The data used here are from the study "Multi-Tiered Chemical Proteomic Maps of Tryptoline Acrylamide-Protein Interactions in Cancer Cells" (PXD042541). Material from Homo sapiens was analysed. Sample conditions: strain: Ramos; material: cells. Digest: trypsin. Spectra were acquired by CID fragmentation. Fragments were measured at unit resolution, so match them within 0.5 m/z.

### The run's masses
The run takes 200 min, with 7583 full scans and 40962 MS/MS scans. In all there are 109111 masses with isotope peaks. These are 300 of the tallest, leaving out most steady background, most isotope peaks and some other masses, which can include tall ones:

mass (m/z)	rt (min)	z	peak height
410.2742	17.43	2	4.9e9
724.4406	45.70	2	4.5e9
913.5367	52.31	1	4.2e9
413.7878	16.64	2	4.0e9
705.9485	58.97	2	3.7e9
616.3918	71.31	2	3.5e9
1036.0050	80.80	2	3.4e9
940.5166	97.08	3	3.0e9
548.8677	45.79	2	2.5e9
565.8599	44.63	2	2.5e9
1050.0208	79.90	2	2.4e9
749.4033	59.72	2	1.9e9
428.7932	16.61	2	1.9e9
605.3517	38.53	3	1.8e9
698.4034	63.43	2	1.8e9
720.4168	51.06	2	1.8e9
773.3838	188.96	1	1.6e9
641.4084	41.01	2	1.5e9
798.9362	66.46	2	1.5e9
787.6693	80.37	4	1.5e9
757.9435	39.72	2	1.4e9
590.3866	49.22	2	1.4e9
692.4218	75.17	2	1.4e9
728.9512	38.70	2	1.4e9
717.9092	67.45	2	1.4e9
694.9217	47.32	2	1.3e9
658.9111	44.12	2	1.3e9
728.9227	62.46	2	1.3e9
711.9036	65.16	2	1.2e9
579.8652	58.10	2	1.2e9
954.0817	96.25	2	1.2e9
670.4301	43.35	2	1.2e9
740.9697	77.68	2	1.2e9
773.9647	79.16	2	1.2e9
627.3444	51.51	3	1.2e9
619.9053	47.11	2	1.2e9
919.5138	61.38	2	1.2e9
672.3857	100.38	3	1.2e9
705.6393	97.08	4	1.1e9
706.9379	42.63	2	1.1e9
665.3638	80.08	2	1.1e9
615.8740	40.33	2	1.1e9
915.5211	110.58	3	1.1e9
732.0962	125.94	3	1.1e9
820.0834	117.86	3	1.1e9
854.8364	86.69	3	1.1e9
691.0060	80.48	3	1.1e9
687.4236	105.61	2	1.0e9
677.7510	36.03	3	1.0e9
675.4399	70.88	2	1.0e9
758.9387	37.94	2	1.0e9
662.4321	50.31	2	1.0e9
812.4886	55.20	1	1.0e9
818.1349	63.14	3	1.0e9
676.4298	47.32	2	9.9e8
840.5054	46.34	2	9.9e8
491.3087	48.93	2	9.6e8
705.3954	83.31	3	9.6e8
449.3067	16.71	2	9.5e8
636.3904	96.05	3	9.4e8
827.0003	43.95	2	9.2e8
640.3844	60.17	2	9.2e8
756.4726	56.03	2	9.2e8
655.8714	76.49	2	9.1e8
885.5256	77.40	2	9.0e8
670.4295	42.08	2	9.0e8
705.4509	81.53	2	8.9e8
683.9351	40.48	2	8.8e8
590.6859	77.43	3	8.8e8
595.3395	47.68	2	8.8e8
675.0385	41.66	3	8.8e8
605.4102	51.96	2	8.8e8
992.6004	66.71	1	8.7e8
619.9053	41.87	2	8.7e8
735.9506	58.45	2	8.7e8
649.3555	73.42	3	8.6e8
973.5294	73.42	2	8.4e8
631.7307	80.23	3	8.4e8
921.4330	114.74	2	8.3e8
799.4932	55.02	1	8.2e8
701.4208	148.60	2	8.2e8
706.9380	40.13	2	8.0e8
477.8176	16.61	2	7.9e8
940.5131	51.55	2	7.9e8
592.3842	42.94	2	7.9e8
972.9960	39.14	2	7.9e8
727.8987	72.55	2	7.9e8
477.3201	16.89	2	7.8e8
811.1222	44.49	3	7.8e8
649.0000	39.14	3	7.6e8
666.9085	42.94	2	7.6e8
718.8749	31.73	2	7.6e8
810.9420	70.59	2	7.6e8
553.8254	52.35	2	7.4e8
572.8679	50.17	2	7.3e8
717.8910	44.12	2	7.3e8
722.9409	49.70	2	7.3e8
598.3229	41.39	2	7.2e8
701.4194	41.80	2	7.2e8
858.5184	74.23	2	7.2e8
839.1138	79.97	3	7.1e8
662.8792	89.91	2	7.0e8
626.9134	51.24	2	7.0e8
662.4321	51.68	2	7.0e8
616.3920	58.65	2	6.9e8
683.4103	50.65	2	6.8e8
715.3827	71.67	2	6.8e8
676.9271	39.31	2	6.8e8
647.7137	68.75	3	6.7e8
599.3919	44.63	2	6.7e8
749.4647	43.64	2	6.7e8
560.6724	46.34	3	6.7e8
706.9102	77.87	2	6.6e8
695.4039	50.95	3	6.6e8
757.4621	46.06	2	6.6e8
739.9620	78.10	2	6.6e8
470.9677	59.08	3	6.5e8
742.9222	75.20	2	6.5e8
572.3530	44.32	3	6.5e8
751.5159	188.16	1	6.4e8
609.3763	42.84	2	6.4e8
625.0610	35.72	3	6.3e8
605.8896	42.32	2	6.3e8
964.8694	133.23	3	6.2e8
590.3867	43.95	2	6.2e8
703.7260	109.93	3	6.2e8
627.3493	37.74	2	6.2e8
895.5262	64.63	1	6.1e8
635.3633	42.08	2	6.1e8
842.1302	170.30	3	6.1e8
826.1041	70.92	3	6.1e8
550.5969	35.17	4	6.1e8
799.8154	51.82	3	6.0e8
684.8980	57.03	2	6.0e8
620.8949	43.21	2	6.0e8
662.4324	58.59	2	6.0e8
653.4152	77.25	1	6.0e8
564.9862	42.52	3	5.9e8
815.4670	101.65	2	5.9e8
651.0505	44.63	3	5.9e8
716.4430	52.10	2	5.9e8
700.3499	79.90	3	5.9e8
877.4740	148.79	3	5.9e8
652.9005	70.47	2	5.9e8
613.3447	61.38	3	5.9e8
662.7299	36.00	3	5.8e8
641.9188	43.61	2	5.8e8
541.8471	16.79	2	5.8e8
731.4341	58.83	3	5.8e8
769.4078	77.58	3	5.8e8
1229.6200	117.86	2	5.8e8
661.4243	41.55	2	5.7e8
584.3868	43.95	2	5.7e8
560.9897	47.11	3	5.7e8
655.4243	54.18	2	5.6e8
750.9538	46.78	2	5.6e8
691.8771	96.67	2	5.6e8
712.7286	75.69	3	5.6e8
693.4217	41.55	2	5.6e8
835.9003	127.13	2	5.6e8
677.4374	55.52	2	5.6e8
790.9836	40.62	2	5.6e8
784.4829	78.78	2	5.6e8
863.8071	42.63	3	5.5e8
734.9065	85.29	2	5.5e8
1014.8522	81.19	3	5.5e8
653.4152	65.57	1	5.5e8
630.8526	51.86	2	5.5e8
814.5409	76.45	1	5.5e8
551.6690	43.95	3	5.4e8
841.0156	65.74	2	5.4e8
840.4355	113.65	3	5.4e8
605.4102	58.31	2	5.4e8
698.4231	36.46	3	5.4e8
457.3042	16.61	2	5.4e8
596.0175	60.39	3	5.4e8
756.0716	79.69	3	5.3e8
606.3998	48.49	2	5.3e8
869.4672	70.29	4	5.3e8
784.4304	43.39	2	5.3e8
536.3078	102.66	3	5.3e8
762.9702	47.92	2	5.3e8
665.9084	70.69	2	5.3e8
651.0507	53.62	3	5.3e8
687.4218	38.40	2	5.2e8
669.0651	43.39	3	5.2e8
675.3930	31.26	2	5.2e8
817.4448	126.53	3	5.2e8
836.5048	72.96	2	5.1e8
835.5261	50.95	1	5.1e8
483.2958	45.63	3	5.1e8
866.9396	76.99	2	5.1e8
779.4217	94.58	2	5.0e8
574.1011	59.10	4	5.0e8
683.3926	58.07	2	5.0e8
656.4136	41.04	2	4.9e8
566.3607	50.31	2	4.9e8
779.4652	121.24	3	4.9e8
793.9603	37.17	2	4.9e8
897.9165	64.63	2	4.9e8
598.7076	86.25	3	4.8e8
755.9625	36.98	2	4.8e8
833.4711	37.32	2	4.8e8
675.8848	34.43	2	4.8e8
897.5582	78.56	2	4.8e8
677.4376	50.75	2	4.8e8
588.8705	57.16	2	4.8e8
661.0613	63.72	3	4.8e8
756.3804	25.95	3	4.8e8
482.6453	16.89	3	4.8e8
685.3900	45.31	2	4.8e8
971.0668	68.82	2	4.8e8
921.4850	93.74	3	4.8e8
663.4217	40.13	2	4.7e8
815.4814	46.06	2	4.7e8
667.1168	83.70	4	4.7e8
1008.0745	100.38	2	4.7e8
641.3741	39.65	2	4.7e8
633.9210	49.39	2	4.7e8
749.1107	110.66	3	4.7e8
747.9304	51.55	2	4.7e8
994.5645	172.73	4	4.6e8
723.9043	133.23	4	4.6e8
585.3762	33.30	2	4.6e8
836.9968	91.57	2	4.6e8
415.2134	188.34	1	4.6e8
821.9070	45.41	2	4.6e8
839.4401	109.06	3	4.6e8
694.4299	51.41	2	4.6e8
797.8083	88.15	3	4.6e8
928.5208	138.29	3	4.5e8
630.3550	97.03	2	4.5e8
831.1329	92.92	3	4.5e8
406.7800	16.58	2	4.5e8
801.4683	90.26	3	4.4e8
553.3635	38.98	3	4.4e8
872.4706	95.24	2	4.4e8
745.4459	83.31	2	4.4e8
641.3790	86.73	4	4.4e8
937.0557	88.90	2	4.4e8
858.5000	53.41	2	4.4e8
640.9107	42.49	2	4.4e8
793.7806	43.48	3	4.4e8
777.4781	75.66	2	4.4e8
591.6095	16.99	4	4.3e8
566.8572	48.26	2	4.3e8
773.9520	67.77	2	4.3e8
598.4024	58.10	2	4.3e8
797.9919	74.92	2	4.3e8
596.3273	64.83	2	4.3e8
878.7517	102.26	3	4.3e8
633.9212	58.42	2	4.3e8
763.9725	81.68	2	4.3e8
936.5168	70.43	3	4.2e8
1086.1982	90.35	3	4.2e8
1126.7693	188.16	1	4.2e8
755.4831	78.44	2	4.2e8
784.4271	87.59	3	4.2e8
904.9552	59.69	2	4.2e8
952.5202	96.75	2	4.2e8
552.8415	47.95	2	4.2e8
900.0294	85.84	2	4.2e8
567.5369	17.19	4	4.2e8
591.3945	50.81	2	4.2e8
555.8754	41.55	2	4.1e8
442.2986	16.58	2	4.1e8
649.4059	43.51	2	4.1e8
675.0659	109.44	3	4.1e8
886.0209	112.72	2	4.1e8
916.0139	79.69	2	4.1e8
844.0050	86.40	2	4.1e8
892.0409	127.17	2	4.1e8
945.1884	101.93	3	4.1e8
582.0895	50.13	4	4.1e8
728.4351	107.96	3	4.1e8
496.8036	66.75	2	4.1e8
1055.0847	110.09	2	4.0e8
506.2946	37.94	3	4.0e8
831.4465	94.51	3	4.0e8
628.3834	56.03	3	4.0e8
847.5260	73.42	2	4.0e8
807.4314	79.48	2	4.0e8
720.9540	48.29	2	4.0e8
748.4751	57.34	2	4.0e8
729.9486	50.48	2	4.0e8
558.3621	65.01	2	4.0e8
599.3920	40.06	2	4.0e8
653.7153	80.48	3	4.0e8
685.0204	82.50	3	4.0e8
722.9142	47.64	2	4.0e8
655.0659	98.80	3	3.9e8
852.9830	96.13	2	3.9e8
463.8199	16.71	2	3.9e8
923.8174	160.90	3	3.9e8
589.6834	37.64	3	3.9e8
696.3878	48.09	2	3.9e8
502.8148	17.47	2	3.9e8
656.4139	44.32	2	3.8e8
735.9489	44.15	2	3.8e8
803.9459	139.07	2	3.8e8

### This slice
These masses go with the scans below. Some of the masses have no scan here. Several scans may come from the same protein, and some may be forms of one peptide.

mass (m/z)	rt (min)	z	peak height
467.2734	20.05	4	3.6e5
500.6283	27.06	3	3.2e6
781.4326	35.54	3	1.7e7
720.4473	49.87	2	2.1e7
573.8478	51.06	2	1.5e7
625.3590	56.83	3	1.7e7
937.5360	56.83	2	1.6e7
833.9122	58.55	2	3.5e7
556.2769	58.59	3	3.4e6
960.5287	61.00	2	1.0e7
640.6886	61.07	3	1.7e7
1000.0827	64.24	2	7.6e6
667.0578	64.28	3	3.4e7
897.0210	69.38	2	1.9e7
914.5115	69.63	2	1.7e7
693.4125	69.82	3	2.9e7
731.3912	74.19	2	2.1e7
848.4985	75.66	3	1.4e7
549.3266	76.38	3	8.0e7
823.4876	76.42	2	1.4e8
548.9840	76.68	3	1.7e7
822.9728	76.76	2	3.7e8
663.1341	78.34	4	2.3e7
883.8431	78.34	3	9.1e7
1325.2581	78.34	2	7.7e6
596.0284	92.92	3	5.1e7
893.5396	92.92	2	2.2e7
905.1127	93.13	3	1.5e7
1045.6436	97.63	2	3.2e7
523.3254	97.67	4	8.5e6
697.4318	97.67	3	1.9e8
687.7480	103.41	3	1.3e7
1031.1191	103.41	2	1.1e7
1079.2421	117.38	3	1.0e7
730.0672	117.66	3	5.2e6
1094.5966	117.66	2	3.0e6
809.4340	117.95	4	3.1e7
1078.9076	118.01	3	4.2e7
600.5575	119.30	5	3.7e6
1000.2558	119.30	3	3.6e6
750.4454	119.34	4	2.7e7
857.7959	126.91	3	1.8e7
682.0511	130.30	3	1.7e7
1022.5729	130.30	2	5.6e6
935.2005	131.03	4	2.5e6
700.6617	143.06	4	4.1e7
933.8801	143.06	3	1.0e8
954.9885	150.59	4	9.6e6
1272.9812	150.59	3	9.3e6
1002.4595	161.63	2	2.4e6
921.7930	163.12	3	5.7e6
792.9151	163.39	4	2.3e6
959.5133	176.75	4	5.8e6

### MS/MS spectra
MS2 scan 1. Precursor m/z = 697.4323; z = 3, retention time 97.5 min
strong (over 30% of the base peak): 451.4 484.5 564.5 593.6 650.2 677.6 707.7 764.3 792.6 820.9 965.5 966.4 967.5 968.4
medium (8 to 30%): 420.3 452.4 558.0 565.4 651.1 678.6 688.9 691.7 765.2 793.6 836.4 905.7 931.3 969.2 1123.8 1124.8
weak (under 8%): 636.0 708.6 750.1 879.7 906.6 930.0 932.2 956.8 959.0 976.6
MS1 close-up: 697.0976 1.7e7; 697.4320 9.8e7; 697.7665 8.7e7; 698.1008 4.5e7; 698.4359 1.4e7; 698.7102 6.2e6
Peak identities:
mz,ion
451.4,y1+
564.5,y2+
677.6,y3+
792.6,y4+
905.7,y5+
976.6,y6+
1123.8,y7+
836.4,y9++
420.3,b1+
484.5,b3++
593.6,b5++
650.2,b6++
707.7,b7++
764.3,b8++
820.9,b9++
558.0,b4++ or y9+++
691.7,p-H2O+++
452.4,y1+ 13C
565.4,y2+ 13C
678.6,y3+ 13C
793.6,y4+ 13C
1124.8,y7+ 13C
Suggested sequence: (tmtpro)-DK(tmtpro)DFAIDIIK(tmtpro) - 99%

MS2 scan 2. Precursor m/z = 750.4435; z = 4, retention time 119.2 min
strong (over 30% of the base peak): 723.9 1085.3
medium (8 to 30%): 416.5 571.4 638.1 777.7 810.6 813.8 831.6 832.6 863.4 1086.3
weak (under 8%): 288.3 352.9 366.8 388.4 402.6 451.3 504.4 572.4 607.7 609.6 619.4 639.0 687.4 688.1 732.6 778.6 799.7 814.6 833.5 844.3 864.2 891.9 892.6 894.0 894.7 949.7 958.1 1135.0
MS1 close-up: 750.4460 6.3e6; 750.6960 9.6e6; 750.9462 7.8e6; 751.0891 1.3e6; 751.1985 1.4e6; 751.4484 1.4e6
Peak identities:
mz,ion
288.3,y2+
571.4,y5+
609.6,y8++
638.1,y9++
844.3,y13++
504.4,b2+
619.4,b3+
732.6,b4+
366.8,b4++
831.6,b5+
416.5,b5++
813.8,b13++
863.4,b14++
891.9,b15++
810.6,b18+++
572.4,y5+ 13C
832.6,b5+ 13C
Suggested sequence: AK(tmtpro)DIVPGDIVEIAVGDK(tmtpro)VPADIR - 99%

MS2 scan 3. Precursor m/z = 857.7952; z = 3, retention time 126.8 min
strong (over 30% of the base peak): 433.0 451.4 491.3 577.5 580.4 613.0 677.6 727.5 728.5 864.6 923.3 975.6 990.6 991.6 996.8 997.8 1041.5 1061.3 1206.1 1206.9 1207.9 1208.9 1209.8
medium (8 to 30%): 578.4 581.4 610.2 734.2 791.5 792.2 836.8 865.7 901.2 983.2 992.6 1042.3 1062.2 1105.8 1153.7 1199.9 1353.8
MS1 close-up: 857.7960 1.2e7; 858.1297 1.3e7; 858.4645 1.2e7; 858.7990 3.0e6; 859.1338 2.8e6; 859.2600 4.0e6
Peak identities:
mz,ion
451.4,y1+
580.4,y2+
727.5,y3+
864.6,y4+
433.0,y4++
992.6,y5+
1105.8,y6+
610.2,y7++
791.5,y10++
1041.5,y15++
491.3,b2+
990.6,b7+
1153.7,b8+
577.5,b8++
613.0,b9++
1353.8,b10+
677.6,b10++
734.2,b11++
923.3,b14++
996.8,b15++
1061.3,b16++
581.4,y2+ 13C
728.5,y3+ 13C
865.7,y4+ 13C
991.6,b7+ 13C
Suggested sequence: (tmtpro)-ADSPSIDYAELLQHFEK(tmtpro) - 99%

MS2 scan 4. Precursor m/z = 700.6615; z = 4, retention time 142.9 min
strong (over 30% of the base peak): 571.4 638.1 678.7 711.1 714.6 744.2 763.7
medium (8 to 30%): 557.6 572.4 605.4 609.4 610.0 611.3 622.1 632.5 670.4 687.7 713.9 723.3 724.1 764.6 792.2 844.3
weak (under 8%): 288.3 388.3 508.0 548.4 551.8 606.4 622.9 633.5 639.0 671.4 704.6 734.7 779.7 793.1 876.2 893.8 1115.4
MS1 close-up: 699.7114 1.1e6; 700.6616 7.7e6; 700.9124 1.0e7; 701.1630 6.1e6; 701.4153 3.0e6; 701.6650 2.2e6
Compared with scan 2, this peptide measures about 199.13 Da lighter. Recurring here: scan 2's y2+, y5+, y8++, y9++ and y13++. Moved by the same mass, divided by the ion's charge: that scan's b5+ to 632.5 (b3+ here), b13++ to 713.9 (b11++ here), b14++ to 763.7 (b12++ here), b15++ to 792.2 (b13++ here).
Peak identities:
mz,ion
288.3,y2+
571.4,y5+
670.4,y6+
609.4,y8++
638.1,y9++
687.7,y10++
723.3,y11++
779.7,y12++
844.3,y13++
893.8,y14++
632.5,b3+
622.1,b9++
678.7,b10++
713.9,b11++
763.7,b12++
792.2,b13++
1115.4,b16++
572.4,y5+ 13C
633.5,b3+ 13C
671.4,y6+ 13C
Suggested sequence: (tmtpro)-DIVPGDIVEIAVGDK(tmtpro)VPADIR - 99%

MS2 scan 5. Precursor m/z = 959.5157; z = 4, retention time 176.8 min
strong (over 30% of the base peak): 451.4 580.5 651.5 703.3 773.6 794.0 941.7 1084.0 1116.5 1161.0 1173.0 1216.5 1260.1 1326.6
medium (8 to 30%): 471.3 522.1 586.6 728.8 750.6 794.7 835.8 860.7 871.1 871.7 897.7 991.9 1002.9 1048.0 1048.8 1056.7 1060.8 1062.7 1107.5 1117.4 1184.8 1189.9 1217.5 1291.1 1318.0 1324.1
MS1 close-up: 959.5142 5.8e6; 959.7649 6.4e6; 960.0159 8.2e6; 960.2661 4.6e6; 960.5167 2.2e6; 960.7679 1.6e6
Peak identities:
mz,ion
451.4,y1+
580.5,y2+
651.5,y3+
750.6,y4+
897.7,y5+
1184.8,y8+
835.8,y13++
871.1,y14++
1116.5,y18++
1173.0,y19++
1216.5,y20++
1260.1,y21++
1324.1,y22++
773.6,b4+
860.7,b5+
1060.8,b7+
1189.9,b8+
991.9,b15++
1048.0,b16++
1084.0,b17++
1291.1,b21++
1326.6,b22++
941.7,b6-H2O+
1161.0,b19-H2O++
Suggested sequence: (tmtpro)-LNLQSVTEQSSLDDFLATAELAGTEFVAEK(tmtpro) - 99%

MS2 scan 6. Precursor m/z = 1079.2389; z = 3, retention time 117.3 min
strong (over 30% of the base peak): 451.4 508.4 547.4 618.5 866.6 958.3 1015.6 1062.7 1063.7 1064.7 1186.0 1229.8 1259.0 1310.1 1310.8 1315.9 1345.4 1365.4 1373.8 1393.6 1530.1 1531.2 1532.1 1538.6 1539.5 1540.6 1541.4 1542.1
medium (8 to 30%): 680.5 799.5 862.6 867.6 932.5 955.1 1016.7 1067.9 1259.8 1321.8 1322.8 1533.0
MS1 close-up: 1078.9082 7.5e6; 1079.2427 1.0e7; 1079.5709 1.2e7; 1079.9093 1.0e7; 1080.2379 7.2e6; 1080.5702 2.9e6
Peak identities:
mz,ion
451.4,y1+
680.5,y3+
866.6,y4+
1062.7,y6+
958.3,y14++
1015.6,y15++
1310.1,y20++
1345.4,y21++
547.4,b2+
618.5,b3+
862.6,b5+
1321.8,b9+
1186.0,b19++
1393.6,b22++
867.6,y4+ 13C
Suggested sequence: (tmtpro)-LEAPFTQDDTLGLEN(deam)SHPVWTQK(tmtpro) - 70%

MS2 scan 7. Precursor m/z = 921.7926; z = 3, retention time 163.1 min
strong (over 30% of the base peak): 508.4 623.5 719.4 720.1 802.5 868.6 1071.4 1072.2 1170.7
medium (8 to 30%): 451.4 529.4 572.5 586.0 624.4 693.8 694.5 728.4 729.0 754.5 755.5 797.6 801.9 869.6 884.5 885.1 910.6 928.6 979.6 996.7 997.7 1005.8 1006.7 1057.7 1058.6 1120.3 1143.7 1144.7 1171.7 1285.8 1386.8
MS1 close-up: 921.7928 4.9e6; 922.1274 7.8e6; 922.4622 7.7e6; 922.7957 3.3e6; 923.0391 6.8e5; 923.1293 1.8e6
Peak identities:
mz,ion
451.4,y1+
508.4,y2+
623.5,y3+
754.5,y4+
868.6,y5+
1143.7,y7+
572.5,y7++
797.6,b4+
928.6,b5+
1057.7,b6+
529.4,b6++
1170.7,b7+
586.0,b7++
1285.8,b8+
1386.8,b9+
693.8,b9++
884.5,b12++
1005.8,b14++
1071.4,b15++
979.6,y6-NH3+
728.4,b10-H2O++
801.9,b11-H2O++
996.7,y6+ or b14-H2O++
624.4,y3+ 13C
755.5,y4+ 13C
869.6,y5+ 13C
1058.6,b6+ 13C
1144.7,y7+ 13C
1171.7,b7+ 13C
Suggested sequence: (tmtpro)-EYSLMEIDTSFFQNMDGK(tmtpro) - 99%

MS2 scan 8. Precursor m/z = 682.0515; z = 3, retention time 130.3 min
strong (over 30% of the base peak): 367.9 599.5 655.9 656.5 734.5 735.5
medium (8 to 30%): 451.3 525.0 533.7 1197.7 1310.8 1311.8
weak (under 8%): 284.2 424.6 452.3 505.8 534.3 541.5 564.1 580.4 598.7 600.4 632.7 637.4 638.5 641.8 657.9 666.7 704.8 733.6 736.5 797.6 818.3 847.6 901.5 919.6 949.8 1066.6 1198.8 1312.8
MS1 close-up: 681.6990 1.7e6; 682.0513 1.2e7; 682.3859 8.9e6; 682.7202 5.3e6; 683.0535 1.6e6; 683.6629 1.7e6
Peak identities:
mz,ion
451.3,y1+
580.4,y2+
637.4,y3+
734.5,y4+
367.9,y4++
847.6,y5+
919.6,b6+
1066.6,b7+
533.7,b7++
1197.7,b8+
599.5,b8++
1310.8,b9+
655.9,b9++
797.6,b12++
901.5,b6-H2O+
525.0,b7-H2O++
452.3,y1+ 13C
638.5,y3+ 13C
735.5,y4+ 13C
1198.8,b8+ 13C
1311.8,b9+ 13C
Suggested sequence: (tmtpro)-LLDDGTFMIPGEK(tmtpro) - 99%

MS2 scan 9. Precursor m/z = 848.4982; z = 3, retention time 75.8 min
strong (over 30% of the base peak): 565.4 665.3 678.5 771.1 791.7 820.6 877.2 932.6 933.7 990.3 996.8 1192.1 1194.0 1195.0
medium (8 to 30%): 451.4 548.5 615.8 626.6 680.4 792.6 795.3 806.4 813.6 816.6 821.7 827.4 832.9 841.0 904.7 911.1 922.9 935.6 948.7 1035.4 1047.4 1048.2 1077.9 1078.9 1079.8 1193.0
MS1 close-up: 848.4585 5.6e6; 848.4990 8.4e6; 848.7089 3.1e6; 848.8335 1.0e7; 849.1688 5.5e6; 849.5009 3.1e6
Peak identities:
mz,ion
451.4,y1+
678.5,y3+
791.7,y4+
904.7,y5+
932.6,y11++
680.4,b3+
771.1,b8++
820.6,b9++
877.2,b10++
933.7,b11++
1047.4,b13++
565.4,b2+ or y2+
990.3,b12++ or y12++
792.6,y4+ 13C
Suggested sequence: (tmtpro)-EMDANK(tmtpro)ENVILINK(tmtpro) - 99%

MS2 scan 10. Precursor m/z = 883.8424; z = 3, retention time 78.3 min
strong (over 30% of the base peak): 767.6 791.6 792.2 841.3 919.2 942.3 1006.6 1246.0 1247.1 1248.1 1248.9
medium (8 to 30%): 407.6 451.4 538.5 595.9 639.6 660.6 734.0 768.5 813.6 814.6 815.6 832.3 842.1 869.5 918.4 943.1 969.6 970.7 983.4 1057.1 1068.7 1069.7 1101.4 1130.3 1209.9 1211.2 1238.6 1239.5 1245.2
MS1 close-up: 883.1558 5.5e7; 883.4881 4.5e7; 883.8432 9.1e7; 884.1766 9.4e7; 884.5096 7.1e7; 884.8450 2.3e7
Peak identities:
mz,ion
451.4,y1+
538.5,y2+
639.6,y3+
767.6,y5+
969.6,y7+
1068.7,y8+
1101.4,y15++
595.9,b6++
660.6,b7++
734.0,b8++
791.6,b9++
841.3,b10++
942.3,b12++
970.7,b13++
832.3,b10-H2O++
768.5,y5+ 13C
1069.7,y8+ 13C
Suggested sequence: (tmtpro)-SGPVK(tmtpro)LEFDVSDGATSK(tmtpro) - 99%

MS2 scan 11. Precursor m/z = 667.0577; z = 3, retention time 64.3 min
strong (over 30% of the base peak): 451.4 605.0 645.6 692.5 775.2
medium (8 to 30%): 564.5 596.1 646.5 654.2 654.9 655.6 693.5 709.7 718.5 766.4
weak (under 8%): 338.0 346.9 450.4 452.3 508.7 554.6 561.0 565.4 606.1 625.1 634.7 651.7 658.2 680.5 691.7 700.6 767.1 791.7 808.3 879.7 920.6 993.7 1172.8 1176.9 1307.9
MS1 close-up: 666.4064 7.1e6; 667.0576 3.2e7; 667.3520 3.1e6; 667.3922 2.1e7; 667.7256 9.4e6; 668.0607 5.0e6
Peak identities:
mz,ion
451.4,y1+
564.5,y2+
692.5,y3+
346.9,y3++
791.7,y4+
561.0,y7++
625.1,y8++
680.5,b3+
879.7,b5+
993.7,b6+
554.6,b7++
605.0,b8++
1307.9,b9+
654.2,b9++
718.5,b10++
775.2,b11++
596.1,b8-H2O++
645.6,b9-H2O++
709.7,b10-H2O++
766.4,b11-H2O++ or b11-NH3++
452.3,y1+ 13C
565.4,y2+ 13C
693.5,y3+ 13C
Suggested sequence: (tmtpro)-EFVAQNNTVQIK(tmtpro) - 99%

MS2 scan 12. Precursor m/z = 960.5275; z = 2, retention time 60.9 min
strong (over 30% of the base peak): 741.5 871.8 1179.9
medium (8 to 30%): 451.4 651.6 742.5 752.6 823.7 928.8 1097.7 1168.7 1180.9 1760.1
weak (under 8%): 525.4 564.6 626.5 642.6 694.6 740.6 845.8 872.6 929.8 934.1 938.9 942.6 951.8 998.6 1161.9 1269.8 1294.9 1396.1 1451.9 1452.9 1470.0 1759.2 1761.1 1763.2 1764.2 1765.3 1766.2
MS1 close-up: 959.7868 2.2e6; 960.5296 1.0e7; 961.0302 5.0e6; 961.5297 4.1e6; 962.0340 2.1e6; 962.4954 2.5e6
Peak identities:
mz,ion
451.4,y1+
564.6,y2+
651.6,y3+
752.6,y4+
823.7,y5+
1179.9,y8+
1294.9,y9+
525.4,b2+
626.5,b3+
741.5,b4+
998.6,b6+
1097.7,b7+
1168.7,b8+
1269.8,b9+
1470.0,b11+
1161.9,y8-H2O+
1451.9,b11-H2O+
951.8,p-H2O++
742.5,b4+ 13C
1180.9,y8+ 13C
Suggested sequence: (tmtpro)-GYTDPC(cam)VATSLK(tmtpro) - 99%

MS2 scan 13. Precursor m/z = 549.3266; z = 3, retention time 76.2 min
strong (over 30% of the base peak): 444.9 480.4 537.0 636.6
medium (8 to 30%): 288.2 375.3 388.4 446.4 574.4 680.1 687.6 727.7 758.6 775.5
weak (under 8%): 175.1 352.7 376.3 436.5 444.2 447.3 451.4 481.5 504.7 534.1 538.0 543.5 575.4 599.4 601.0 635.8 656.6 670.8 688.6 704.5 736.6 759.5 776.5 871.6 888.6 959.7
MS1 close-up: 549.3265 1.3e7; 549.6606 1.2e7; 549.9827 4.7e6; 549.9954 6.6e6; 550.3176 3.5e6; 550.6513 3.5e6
Peak identities:
mz,ion
175.1,y1+
288.2,y2+
375.3,y3+
446.4,y4+
574.4,y5+
687.6,y6+
758.6,y7+
871.6,y8+
575.4,b3+
704.5,b4+
775.5,b5+
388.4,b5++
888.6,b6+
444.9,b6++
959.7,b7+
480.4,b7++
601.0,b9++
636.6,b10++
680.1,b11++
736.6,b12++
727.7,b12-H2O++
447.3,y4+ 13C
688.6,y6+ 13C
759.5,y7+ 13C
776.5,b5+ 13C
Suggested sequence: (tmtpro)-AQAEALALQASLR - 99%

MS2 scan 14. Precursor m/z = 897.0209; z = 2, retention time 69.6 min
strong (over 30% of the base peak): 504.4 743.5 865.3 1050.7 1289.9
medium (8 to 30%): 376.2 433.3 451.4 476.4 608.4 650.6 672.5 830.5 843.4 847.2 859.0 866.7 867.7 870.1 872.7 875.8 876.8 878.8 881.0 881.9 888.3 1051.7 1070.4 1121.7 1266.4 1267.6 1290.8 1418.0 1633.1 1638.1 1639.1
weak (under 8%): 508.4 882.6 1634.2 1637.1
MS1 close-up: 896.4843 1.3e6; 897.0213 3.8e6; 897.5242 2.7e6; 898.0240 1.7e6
Peak identities:
mz,ion
866.7,y8+
1050.7,y10+
1289.9,y13+
1418.0,y15+
376.2,b1+
433.3,b2+
504.4,b3+
743.5,b6+
476.4,a3+
672.5,y6+ or b5+
1121.7,y11+ or b10+
888.3,p-H2O++
867.7,y8+ 13C
1051.7,y10+ 13C
1290.8,y13+ 13C
Suggested sequence: (tmtpro)-AGAPAAPSPPALELAR - 90%

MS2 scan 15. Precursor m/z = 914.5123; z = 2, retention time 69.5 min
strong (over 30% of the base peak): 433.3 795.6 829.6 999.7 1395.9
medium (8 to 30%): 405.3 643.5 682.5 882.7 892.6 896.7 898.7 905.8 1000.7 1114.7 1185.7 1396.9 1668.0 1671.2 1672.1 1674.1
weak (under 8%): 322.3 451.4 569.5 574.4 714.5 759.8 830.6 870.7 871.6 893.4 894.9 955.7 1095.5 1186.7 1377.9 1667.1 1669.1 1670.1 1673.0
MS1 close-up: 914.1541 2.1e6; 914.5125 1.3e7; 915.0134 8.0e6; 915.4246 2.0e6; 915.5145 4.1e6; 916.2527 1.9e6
Peak identities:
mz,ion
574.4,y5+
898.7,y8+
999.7,y9+
1114.7,y10+
1185.7,y11+
1395.9,y13+
433.3,b1+
643.5,b3+
714.5,b4+
829.6,b5+
1377.9,y13-H2O+
405.3,a1+
905.8,p-H2O++
830.6,b5+ 13C
1000.7,y9+ 13C
1186.7,y11+ 13C
1396.9,y13+ 13C
Suggested sequence: (tmtpro)-QPLADTPVQGGVWR - 90%

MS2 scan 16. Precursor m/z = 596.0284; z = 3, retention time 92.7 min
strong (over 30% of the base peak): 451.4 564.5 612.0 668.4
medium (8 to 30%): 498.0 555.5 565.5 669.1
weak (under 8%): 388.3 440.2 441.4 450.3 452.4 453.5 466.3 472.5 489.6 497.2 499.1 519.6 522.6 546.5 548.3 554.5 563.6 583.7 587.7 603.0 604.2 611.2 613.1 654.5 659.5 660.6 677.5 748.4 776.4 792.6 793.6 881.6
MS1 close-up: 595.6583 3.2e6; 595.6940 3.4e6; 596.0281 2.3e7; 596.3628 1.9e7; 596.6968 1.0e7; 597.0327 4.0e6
Compared with scan 1, this peptide measures about 304.21 Da lighter. Shared peaks include that scan's y1+, y2+, y3+ and y4+. Moved by the same mass, divided by the ion's charge: scan 1's b5++ to 441.4, b6++ to 498.0, b7++ to 555.5, b8++ to 612.0, b9++ to 668.4.
Peak identities:
mz,ion
451.4,y1+
564.5,y2+
677.5,y3+
792.6,y4+
548.3,b2+
881.6,b5+
441.4,b5++
498.0,b6++
555.5,b7++
612.0,b8++
668.4,b9++
452.4,y1+ 13C
565.5,y2+ 13C
Suggested sequence: DK(tmtpro)DFAIDIIK(tmtpro) - 98%

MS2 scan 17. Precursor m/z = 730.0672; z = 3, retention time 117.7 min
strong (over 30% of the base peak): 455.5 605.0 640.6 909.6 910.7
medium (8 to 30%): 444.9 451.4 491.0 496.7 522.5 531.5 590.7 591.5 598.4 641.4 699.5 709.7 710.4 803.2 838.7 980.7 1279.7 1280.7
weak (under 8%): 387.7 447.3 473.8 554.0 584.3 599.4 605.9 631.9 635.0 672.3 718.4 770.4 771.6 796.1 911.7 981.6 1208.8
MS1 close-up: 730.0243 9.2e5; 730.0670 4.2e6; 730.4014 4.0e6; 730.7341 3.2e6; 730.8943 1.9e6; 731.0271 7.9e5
Peak identities:
mz,ion
598.4,y5+
699.5,y6+
909.6,y8+
455.5,y8++
980.7,y9+
491.0,y9++
473.8,b5++
531.5,b6++
1208.8,b7+
605.0,b7++
1279.7,b8+
640.6,b8++
796.1,b11++
522.5,b6-H2O++
599.4,y5+ 13C
910.7,y8+ 13C
981.6,y9+ 13C
Suggested sequence: (ac)-MNPEK(tmtpro)DFAPLTPNIVR - 90%

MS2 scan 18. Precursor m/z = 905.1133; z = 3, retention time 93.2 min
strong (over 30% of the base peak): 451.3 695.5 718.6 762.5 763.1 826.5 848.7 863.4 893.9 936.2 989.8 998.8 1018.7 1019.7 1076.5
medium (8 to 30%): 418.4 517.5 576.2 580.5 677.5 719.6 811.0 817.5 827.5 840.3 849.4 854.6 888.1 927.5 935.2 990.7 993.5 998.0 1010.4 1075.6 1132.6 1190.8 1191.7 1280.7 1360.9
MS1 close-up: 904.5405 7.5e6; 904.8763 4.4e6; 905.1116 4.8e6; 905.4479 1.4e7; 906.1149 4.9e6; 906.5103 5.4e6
Peak identities:
mz,ion
451.3,y1+
580.5,y2+
695.5,y3+
826.5,y4+
989.8,y5+
1076.5,y6+
1190.8,y7+
848.7,y11++
418.4,b1+
517.5,b2+
817.5,b6+
1018.7,b8+
1360.9,b11+
762.5,b12++
863.4,b14++
1010.4,b16++
677.5,y3-H2O+ or y8++
827.5,y4+ 13C
990.7,y5+ 13C
1019.7,b8+ 13C
1191.7,y7+ 13C
Suggested sequence: (tmtpro)-LVGGGESNPMNYNSYMDEK(tmtpro) - 99%

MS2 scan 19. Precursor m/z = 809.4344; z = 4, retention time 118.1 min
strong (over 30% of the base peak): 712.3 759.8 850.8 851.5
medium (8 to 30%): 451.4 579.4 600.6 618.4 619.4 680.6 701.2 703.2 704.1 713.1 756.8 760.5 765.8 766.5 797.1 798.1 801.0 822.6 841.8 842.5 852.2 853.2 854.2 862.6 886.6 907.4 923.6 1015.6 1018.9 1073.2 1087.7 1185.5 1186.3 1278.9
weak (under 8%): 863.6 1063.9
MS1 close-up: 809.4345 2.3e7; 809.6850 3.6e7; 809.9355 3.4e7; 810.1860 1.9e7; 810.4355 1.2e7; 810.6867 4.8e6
Peak identities:
mz,ion
451.4,y1+
579.4,y2+
680.6,y3+
701.2,y9++
850.8,y12++
907.4,y13++
618.4,b3+
862.6,b5+
712.3,b10++
797.1,b12++
1018.9,b16++
1185.5,b19++
759.8,b11-H2O++
619.4,b3+ 13C
863.6,b5+ 13C
Suggested sequence: (tmtpro)-LEAPFTQDDTLGLENSHPVWTQK(tmtpro) - 99%

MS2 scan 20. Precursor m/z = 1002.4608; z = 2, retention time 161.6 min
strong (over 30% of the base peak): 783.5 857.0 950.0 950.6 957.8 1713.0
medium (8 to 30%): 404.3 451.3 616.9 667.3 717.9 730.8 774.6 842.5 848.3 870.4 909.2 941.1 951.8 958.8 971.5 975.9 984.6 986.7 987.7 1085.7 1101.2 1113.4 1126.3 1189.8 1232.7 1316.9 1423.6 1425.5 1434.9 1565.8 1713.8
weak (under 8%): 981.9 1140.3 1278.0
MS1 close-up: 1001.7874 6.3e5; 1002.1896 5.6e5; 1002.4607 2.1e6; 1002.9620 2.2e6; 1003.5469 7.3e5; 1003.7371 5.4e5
Peak identities:
mz,ion
404.3,b1+
870.4,b5+
971.5,b6+
1085.7,b7+
1232.7,b8+
1434.9,b10+
1565.8,b11+
1713.0,b12+
667.3,y5-H2O+
842.5,a5+
1713.8,b12+ 13C
Suggested sequence: (tmtpro)-VYSTDTNFSDMFWS - 90%

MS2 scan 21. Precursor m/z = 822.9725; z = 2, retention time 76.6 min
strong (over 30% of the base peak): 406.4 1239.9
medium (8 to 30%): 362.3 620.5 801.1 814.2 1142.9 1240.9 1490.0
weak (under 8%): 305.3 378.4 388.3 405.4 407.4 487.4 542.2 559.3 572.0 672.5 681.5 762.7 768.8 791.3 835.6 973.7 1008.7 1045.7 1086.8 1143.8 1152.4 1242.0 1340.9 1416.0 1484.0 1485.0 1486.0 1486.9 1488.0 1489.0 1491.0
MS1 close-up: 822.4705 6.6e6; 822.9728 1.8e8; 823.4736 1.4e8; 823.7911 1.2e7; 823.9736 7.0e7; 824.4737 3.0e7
Peak identities:
mz,ion
559.3,y5+
672.5,y6+
835.6,y7+
1045.7,y9+
1142.9,y10+
572.0,y10++
1239.9,y11+
620.5,y11++
406.4,b1+
973.7,b6+
1086.8,b7+
378.4,a1+
814.2,p-H2O++
407.4,b1+ 13C
1143.8,y10+ 13C
1240.9,y11+ 13C
Suggested sequence: (tmtpro)-TPPPLYLPTEGR - 99%

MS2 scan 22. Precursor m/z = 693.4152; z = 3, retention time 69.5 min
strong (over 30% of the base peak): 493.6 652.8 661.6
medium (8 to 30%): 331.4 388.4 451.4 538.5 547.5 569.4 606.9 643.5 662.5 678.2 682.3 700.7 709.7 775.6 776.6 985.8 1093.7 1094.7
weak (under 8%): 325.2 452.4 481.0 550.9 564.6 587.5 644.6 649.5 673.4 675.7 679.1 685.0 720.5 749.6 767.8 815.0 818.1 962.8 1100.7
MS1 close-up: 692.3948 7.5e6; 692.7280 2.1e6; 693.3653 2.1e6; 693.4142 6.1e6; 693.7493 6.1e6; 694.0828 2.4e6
Peak identities:
mz,ion
451.4,y1+
564.6,y2+
661.6,y3+
331.4,y3++
775.6,y4+
388.4,y4++
985.8,y6+
493.6,y6++
1100.7,y7+
550.9,y7++
569.4,y10+++
606.9,y11+++
1093.7,b7+
652.8,b9++
709.7,b10++
481.0,b6-H2O++
538.5,b7-H2O++
700.7,b10-H2O++
547.5,b7++ or y2-NH3+
643.5,b9-H2O++ or y3-H2O+
452.4,y1+ 13C
662.5,y3+ 13C
776.6,y4+ 13C
1094.7,b7+ 13C
Suggested sequence: MEIATK(tmtpro)DPLNPIK(tmtpro) - 99%

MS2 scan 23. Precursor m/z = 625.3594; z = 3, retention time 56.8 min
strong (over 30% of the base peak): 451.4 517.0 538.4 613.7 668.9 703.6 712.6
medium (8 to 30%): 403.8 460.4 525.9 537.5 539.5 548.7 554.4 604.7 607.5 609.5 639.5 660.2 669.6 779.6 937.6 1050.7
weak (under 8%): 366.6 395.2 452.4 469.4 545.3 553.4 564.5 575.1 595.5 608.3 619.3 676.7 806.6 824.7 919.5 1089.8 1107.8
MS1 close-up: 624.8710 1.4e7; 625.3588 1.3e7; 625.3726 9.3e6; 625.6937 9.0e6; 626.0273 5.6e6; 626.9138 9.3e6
Peak identities:
mz,ion
451.4,y1+
538.4,y2+
639.5,y3+
824.7,y5+
548.7,y8++
553.4,b2+
779.6,b4+
1050.7,b7+
525.9,b7++
1107.8,b8+
554.4,b8++
668.9,b10++
712.6,b11++
806.6,y5-H2O+
919.5,b6-H2O+
517.0,b7-H2O++
545.3,b8-H2O++
609.5,b9-H2O++
703.6,b11-H2O++
460.4,b6-H2O++ or y6-H2O++
937.6,y6+ or b6+
452.4,y1+ 13C
539.5,y2+ 13C
Suggested sequence: (tmtpro)-TFPEGTLGQTSK(tmtpro) - 99%

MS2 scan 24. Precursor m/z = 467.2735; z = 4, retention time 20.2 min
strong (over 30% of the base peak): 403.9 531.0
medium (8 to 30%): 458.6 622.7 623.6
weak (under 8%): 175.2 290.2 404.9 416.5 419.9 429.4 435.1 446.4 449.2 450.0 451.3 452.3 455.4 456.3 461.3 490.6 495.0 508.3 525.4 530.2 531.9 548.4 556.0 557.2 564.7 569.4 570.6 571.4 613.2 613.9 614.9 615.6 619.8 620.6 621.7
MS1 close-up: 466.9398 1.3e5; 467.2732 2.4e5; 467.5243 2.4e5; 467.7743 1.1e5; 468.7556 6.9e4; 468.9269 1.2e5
Peak identities:
mz,ion
175.2,y1+
525.4,y4+
403.9,y7++
531.0,b8++
Suggested sequence: (tmtpro)-RLAGEGGDPALPRPR - 98%

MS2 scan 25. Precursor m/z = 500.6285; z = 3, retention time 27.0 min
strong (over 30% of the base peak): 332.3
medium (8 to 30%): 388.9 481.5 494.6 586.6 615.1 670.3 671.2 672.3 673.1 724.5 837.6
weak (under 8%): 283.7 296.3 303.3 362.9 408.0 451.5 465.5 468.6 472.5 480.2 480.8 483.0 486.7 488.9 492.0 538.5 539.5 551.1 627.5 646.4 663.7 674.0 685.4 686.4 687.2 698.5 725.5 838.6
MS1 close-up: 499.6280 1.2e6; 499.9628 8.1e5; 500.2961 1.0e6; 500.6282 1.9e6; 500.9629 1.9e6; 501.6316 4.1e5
Peak identities:
mz,ion
627.5,y7+
724.5,y8+
362.9,y8++
837.6,y9+
332.3,b3++
388.9,b4++
494.6,b7++
551.1,b8++
586.6,b9++
615.1,b10++
646.4,b3-NH3+
725.5,y8+ 13C
838.6,y9+ 13C
Suggested sequence: (tmtpro)-RSDLPGGLAGPR - 99%

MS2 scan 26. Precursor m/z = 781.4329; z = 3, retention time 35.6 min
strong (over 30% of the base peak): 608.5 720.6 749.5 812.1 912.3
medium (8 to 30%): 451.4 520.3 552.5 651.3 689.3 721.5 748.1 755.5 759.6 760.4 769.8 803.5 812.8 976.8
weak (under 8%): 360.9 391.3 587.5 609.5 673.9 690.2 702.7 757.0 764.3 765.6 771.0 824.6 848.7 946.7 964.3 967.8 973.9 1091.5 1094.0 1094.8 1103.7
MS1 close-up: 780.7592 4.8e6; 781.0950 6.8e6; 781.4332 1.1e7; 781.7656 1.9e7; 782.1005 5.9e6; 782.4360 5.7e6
Peak identities:
mz,ion
451.4,y1+
552.5,y2+
720.6,y4+
360.9,y4++
848.7,y5+
912.3,y11++
608.5,y11+++
976.8,y12++
391.3,b3+
520.3,b4+
748.1,b10++
812.1,b11++
946.7,b14++
967.8,y12-H2O++
689.3,y13+++ or b9-H2O++
721.5,y4+ 13C
Suggested sequence: NYLEPGK(tmtpro)EC(cam)VQPATK(tmtpro) - 98%

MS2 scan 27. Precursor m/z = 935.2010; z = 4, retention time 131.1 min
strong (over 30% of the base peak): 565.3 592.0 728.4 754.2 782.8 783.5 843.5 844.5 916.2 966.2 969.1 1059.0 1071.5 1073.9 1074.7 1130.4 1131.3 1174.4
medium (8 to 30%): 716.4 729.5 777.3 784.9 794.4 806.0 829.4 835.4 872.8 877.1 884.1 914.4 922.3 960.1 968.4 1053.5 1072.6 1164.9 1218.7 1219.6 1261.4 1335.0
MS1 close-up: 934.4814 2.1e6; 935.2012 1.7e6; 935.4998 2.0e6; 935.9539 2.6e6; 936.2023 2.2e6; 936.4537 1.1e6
Peak identities:
mz,ion
565.3,y4+
728.4,y5+
843.5,y6+
1071.5,y8+
1218.7,y9+
794.4,b5+
784.9,b12++
968.4,b16++
1073.9,b18++
1130.4,b19++
1053.5,y8-H2O+
916.2,b15-H2O++
1164.9,b20-H2O++
729.5,y5+ 13C
844.5,y6+ 13C
1072.6,y8+ 13C
1219.6,y9+ 13C
Suggested sequence: (tmtpro)-SAAEMYGSVTEHPSPSPLLSSSFDLDYDFQR - 90%

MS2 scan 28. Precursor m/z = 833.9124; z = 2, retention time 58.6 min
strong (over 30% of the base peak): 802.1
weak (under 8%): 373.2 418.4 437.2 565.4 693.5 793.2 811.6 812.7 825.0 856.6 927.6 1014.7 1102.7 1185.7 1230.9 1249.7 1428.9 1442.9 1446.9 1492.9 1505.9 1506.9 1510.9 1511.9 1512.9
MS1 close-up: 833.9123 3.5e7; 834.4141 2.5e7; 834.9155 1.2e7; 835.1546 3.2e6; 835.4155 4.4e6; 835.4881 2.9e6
Peak identities:
mz,ion
437.2,y3+
1249.7,y10+
418.4,b1+
693.5,b3+
856.6,b4+
927.6,b5+
1014.7,b6+
1230.9,b8+
1492.9,b10+
Suggested sequence: (tmtpro)-LFQYASTDM(ox)DR - 99%

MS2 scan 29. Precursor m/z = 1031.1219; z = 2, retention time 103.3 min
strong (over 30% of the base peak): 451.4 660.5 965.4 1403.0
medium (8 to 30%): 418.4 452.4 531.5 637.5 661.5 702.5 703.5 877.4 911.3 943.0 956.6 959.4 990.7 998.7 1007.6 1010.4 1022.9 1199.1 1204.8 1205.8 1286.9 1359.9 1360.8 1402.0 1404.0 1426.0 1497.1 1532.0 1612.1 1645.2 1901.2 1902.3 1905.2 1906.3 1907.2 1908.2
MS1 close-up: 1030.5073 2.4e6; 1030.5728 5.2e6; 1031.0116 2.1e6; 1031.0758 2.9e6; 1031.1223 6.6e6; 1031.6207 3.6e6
Peak identities:
mz,ion
451.4,y1+
637.5,y3+
1402.0,y10+
418.4,b1+
531.5,b2+
660.5,b3+
956.6,b6+
1286.9,y9-H2O+
1022.9,p-NH3++
452.4,y1+ 13C
661.5,b3+ 13C
Suggested sequence: (tmtpro)-LLEPAQVQQLADK(tmtpro) - 99%

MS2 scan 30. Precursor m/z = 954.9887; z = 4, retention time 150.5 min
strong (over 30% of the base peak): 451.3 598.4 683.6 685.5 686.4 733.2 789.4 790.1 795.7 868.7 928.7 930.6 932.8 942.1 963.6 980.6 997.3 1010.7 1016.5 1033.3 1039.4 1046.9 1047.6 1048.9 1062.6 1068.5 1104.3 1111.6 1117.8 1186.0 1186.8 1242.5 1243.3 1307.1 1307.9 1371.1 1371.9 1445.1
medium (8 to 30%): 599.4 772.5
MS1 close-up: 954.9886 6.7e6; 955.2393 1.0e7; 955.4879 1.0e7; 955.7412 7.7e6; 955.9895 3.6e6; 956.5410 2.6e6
Peak identities:
mz,ion
451.3,y1+
598.4,y2+
685.5,y3+
772.5,y4+
930.6,y6+
1068.5,b6+
683.6,b9++
733.2,b10++
868.7,b13++
932.8,b15++
997.3,b16++
1046.9,b17++
1104.3,b18++
1186.0,b19++
1242.5,b20++
1307.1,b21++
1371.1,b22++
599.4,y2+ 13C
686.4,y3+ 13C
Suggested sequence: (tmtpro)-EESFRDPAEVLGTGAEVDYLEQFGTSSFK(tmtpro) - 99%

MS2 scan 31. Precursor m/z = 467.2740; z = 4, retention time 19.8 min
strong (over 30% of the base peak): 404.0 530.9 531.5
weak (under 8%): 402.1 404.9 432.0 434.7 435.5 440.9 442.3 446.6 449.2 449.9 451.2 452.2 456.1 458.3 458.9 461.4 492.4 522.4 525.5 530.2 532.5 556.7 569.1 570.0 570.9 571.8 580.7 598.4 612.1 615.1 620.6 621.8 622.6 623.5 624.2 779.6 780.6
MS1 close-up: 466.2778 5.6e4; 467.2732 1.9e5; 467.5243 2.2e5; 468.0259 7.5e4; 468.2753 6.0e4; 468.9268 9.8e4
The same precursor as scan 24 and at about the same time. The peaks in common include scan 24's b8++, y4+ and y7++.
Peak identities:
mz,ion
525.5,y4+
404.0,y7++
530.9,b8++
Suggested sequence: (tmtpro)-RLAGEGGDPALPRPR - 80%

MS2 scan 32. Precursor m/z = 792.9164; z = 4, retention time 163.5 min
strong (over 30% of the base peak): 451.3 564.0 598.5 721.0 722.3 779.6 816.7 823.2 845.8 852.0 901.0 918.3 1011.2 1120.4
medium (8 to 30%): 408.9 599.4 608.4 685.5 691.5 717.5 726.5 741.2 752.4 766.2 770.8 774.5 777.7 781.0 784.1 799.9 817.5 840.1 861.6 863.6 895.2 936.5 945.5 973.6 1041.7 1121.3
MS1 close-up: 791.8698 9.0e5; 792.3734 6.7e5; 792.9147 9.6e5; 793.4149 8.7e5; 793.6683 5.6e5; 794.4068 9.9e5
Relative to scan 30, the neutral mass is about 648.29 Da lighter. Recurring here: that scan's y1+, y2+ and y3+. Moved by the same mass, divided by the ion's charge: scan 30's b19++ to 861.6 (b14++ here), b20++ to 918.3 (b15++ here).
Peak identities:
mz,ion
451.3,y1+
598.5,y2+
685.5,y3+
863.6,y12++
1041.7,y16++
717.5,b4+
861.6,b14++
918.3,b15++
973.6,b16-H2O++
1120.4,b18++ or y18++
599.4,y2+ 13C
Suggested sequence: (tmtpro)-DPAEVLGTGAEVDYLEQFGTSSFK(tmtpro) - 90%

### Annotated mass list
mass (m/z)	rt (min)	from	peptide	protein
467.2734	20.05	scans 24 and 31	(tmtpro)-RLAGEGGDPALPRPR	MEF2B
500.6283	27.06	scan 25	(tmtpro)-RSDLPGGLAGPR	MEF2B
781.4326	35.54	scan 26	NYLEPGK(tmtpro)EC(cam)VQPATK(tmtpro)	ATP2A2
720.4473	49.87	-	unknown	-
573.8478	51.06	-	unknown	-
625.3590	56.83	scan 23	(tmtpro)-TFPEGTLGQTSK(tmtpro)	GAB1
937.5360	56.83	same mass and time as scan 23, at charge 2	(tmtpro)-TFPEGTLGQTSK(tmtpro)	GAB1
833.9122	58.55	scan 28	(tmtpro)-LFQYASTDM(ox)DR	MEF2B
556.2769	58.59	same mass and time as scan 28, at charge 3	(tmtpro)-LFQYASTDM(ox)DR	MEF2B
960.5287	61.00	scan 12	(tmtpro)-GYTDPC(cam)VATSLK(tmtpro)	HSH2D
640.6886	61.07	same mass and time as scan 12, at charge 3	(tmtpro)-GYTDPC(cam)VATSLK(tmtpro)	HSH2D
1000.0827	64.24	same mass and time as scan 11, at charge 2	(tmtpro)-EFVAQNNTVQIK(tmtpro)	VAC14
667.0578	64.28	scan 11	(tmtpro)-EFVAQNNTVQIK(tmtpro)	VAC14
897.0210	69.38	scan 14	(tmtpro)-AGAPAAPSPPALELAR	XXYLT1
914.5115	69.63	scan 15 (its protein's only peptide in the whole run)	(tmtpro)-QPLADTPVQGGVWR	DPH7 (rests on one peptide)
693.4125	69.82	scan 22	MEIATK(tmtpro)DPLNPIK(tmtpro)	PPA1
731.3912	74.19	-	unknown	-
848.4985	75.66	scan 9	(tmtpro)-EMDANK(tmtpro)ENVILINK(tmtpro)	LSG1
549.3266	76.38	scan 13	(tmtpro)-AQAEALALQASLR	TACC3
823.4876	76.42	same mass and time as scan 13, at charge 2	(tmtpro)-AQAEALALQASLR	TACC3
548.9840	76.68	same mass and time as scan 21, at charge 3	(tmtpro)-TPPPLYLPTEGR	MEF2B
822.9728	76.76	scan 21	(tmtpro)-TPPPLYLPTEGR	MEF2B
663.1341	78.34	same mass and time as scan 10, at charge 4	(tmtpro)-SGPVK(tmtpro)LEFDVSDGATSK(tmtpro)	TACC3
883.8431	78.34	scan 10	(tmtpro)-SGPVK(tmtpro)LEFDVSDGATSK(tmtpro)	TACC3
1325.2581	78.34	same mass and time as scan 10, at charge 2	(tmtpro)-SGPVK(tmtpro)LEFDVSDGATSK(tmtpro)	TACC3
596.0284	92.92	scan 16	DK(tmtpro)DFAIDIIK(tmtpro)	PPA1
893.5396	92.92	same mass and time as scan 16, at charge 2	DK(tmtpro)DFAIDIIK(tmtpro)	PPA1
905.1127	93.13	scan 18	(tmtpro)-LVGGGESNPMNYNSYMDEK(tmtpro)	FLI1
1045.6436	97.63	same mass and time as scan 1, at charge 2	(tmtpro)-DK(tmtpro)DFAIDIIK(tmtpro)	PPA1
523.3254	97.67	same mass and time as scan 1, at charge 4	(tmtpro)-DK(tmtpro)DFAIDIIK(tmtpro)	PPA1
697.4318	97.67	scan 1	(tmtpro)-DK(tmtpro)DFAIDIIK(tmtpro)	PPA1
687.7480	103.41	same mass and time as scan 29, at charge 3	(tmtpro)-LLEPAQVQQLADK(tmtpro)	XXYLT1
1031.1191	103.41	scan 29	(tmtpro)-LLEPAQVQQLADK(tmtpro)	XXYLT1
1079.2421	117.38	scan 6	(tmtpro)-LEAPFTQDDTLGLEN(deam)SHPVWTQK(tmtpro) (uncertain)	TACC3, if the peptide is right
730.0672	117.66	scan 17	(ac)-MNPEK(tmtpro)DFAPLTPNIVR	VAC14
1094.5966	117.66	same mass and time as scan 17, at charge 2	(ac)-MNPEK(tmtpro)DFAPLTPNIVR	VAC14
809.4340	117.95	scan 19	(tmtpro)-LEAPFTQDDTLGLENSHPVWTQK(tmtpro)	TACC3
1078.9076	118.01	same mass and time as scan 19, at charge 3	(tmtpro)-LEAPFTQDDTLGLENSHPVWTQK(tmtpro)	TACC3
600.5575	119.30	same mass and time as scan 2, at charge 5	AK(tmtpro)DIVPGDIVEIAVGDK(tmtpro)VPADIR	ATP2A2
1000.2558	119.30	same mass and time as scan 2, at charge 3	AK(tmtpro)DIVPGDIVEIAVGDK(tmtpro)VPADIR	ATP2A2
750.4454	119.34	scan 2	AK(tmtpro)DIVPGDIVEIAVGDK(tmtpro)VPADIR	ATP2A2
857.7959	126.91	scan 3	(tmtpro)-ADSPSIDYAELLQHFEK(tmtpro)	VAC14
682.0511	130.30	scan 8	(tmtpro)-LLDDGTFMIPGEK(tmtpro)	HSH2D
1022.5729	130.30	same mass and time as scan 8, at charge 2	(tmtpro)-LLDDGTFMIPGEK(tmtpro)	HSH2D
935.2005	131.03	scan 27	(tmtpro)-SAAEMYGSVTEHPSPSPLLSSSFDLDYDFQR	HNRNPC
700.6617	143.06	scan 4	(tmtpro)-DIVPGDIVEIAVGDK(tmtpro)VPADIR	ATP2A2
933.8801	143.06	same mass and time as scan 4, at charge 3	(tmtpro)-DIVPGDIVEIAVGDK(tmtpro)VPADIR	ATP2A2
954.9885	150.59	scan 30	(tmtpro)-EESFRDPAEVLGTGAEVDYLEQFGTSSFK(tmtpro)	TACC3
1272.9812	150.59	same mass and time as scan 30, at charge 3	(tmtpro)-EESFRDPAEVLGTGAEVDYLEQFGTSSFK(tmtpro)	TACC3
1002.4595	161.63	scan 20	(tmtpro)-VYSTDTNFSDMFWS	ATP2A2
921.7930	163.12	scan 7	(tmtpro)-EYSLMEIDTSFFQNMDGK(tmtpro)	FLI1
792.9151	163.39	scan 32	(tmtpro)-DPAEVLGTGAEVDYLEQFGTSSFK(tmtpro)	TACC3
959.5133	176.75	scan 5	(tmtpro)-LNLQSVTEQSSLDDFLATAELAGTEFVAEK(tmtpro)	LSG1

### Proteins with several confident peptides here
- Scans 1, 16 and 22: 2 peptides of Inorganic pyrophosphatase (PPA1, Q15181). These scans cover residues 58-70 and 212-221 of its 289 residues.
- Scans 2, 4, 20 and 26: 4 peptides of Sarcoplasmic/endoplasmic reticulum calcium ATPase 2 (ATP2A2, P16615). These scans cover residues 142-164, 989-1003 and 1029-1042 of its 1042 residues.
- Scans 3, 11 and 17: 3 peptides of Protein VAC14 homolog (VAC14, Q08AM6). These scans cover residues 1-16, 39-50 and 741-757 of its 782 residues.
- Scans 5 and 9: 2 peptides of Large subunit GTPase 1 homolog (LSG1, Q9H089). These scans cover residues 48-77 and 200-213 of its 658 residues.
- Scans 7 and 18: 2 peptides of Friend leukemia integration 1 transcription factor (FLI1, Q01543). These scans cover residues 91-109 and 148-165 of its 452 residues.
- Scans 8 and 12: 2 peptides of Hematopoietic SH2 domain-containing protein (HSH2D, Q96JZ2). These scans cover residues 84-96 and 264-275 of its 352 residues.
- Scans 10, 13, 19, 30 and 32: 5 peptides of Transforming acidic coiled-coil-containing protein 3 (TACC3, Q9Y6A5). These scans cover residues 78-100, 333-349, 522-550 and 789-801 of its 838 residues. Scan 6 may belong here too.
- Scans 14 and 29: 2 peptides of Xyloside xylosyltransferase 1 (XXYLT1, Q8NBI6). These scans cover residues 60-75 and 309-321 of its 393 residues.
- Scans 21, 24, 25 and 28: 4 peptides of Myocyte-specific enhancer factor 2B (MEF2B, Q02080). These scans cover residues 54-64, 115-129 and 196-219 of its 365 residues. Scan 31 may belong here too.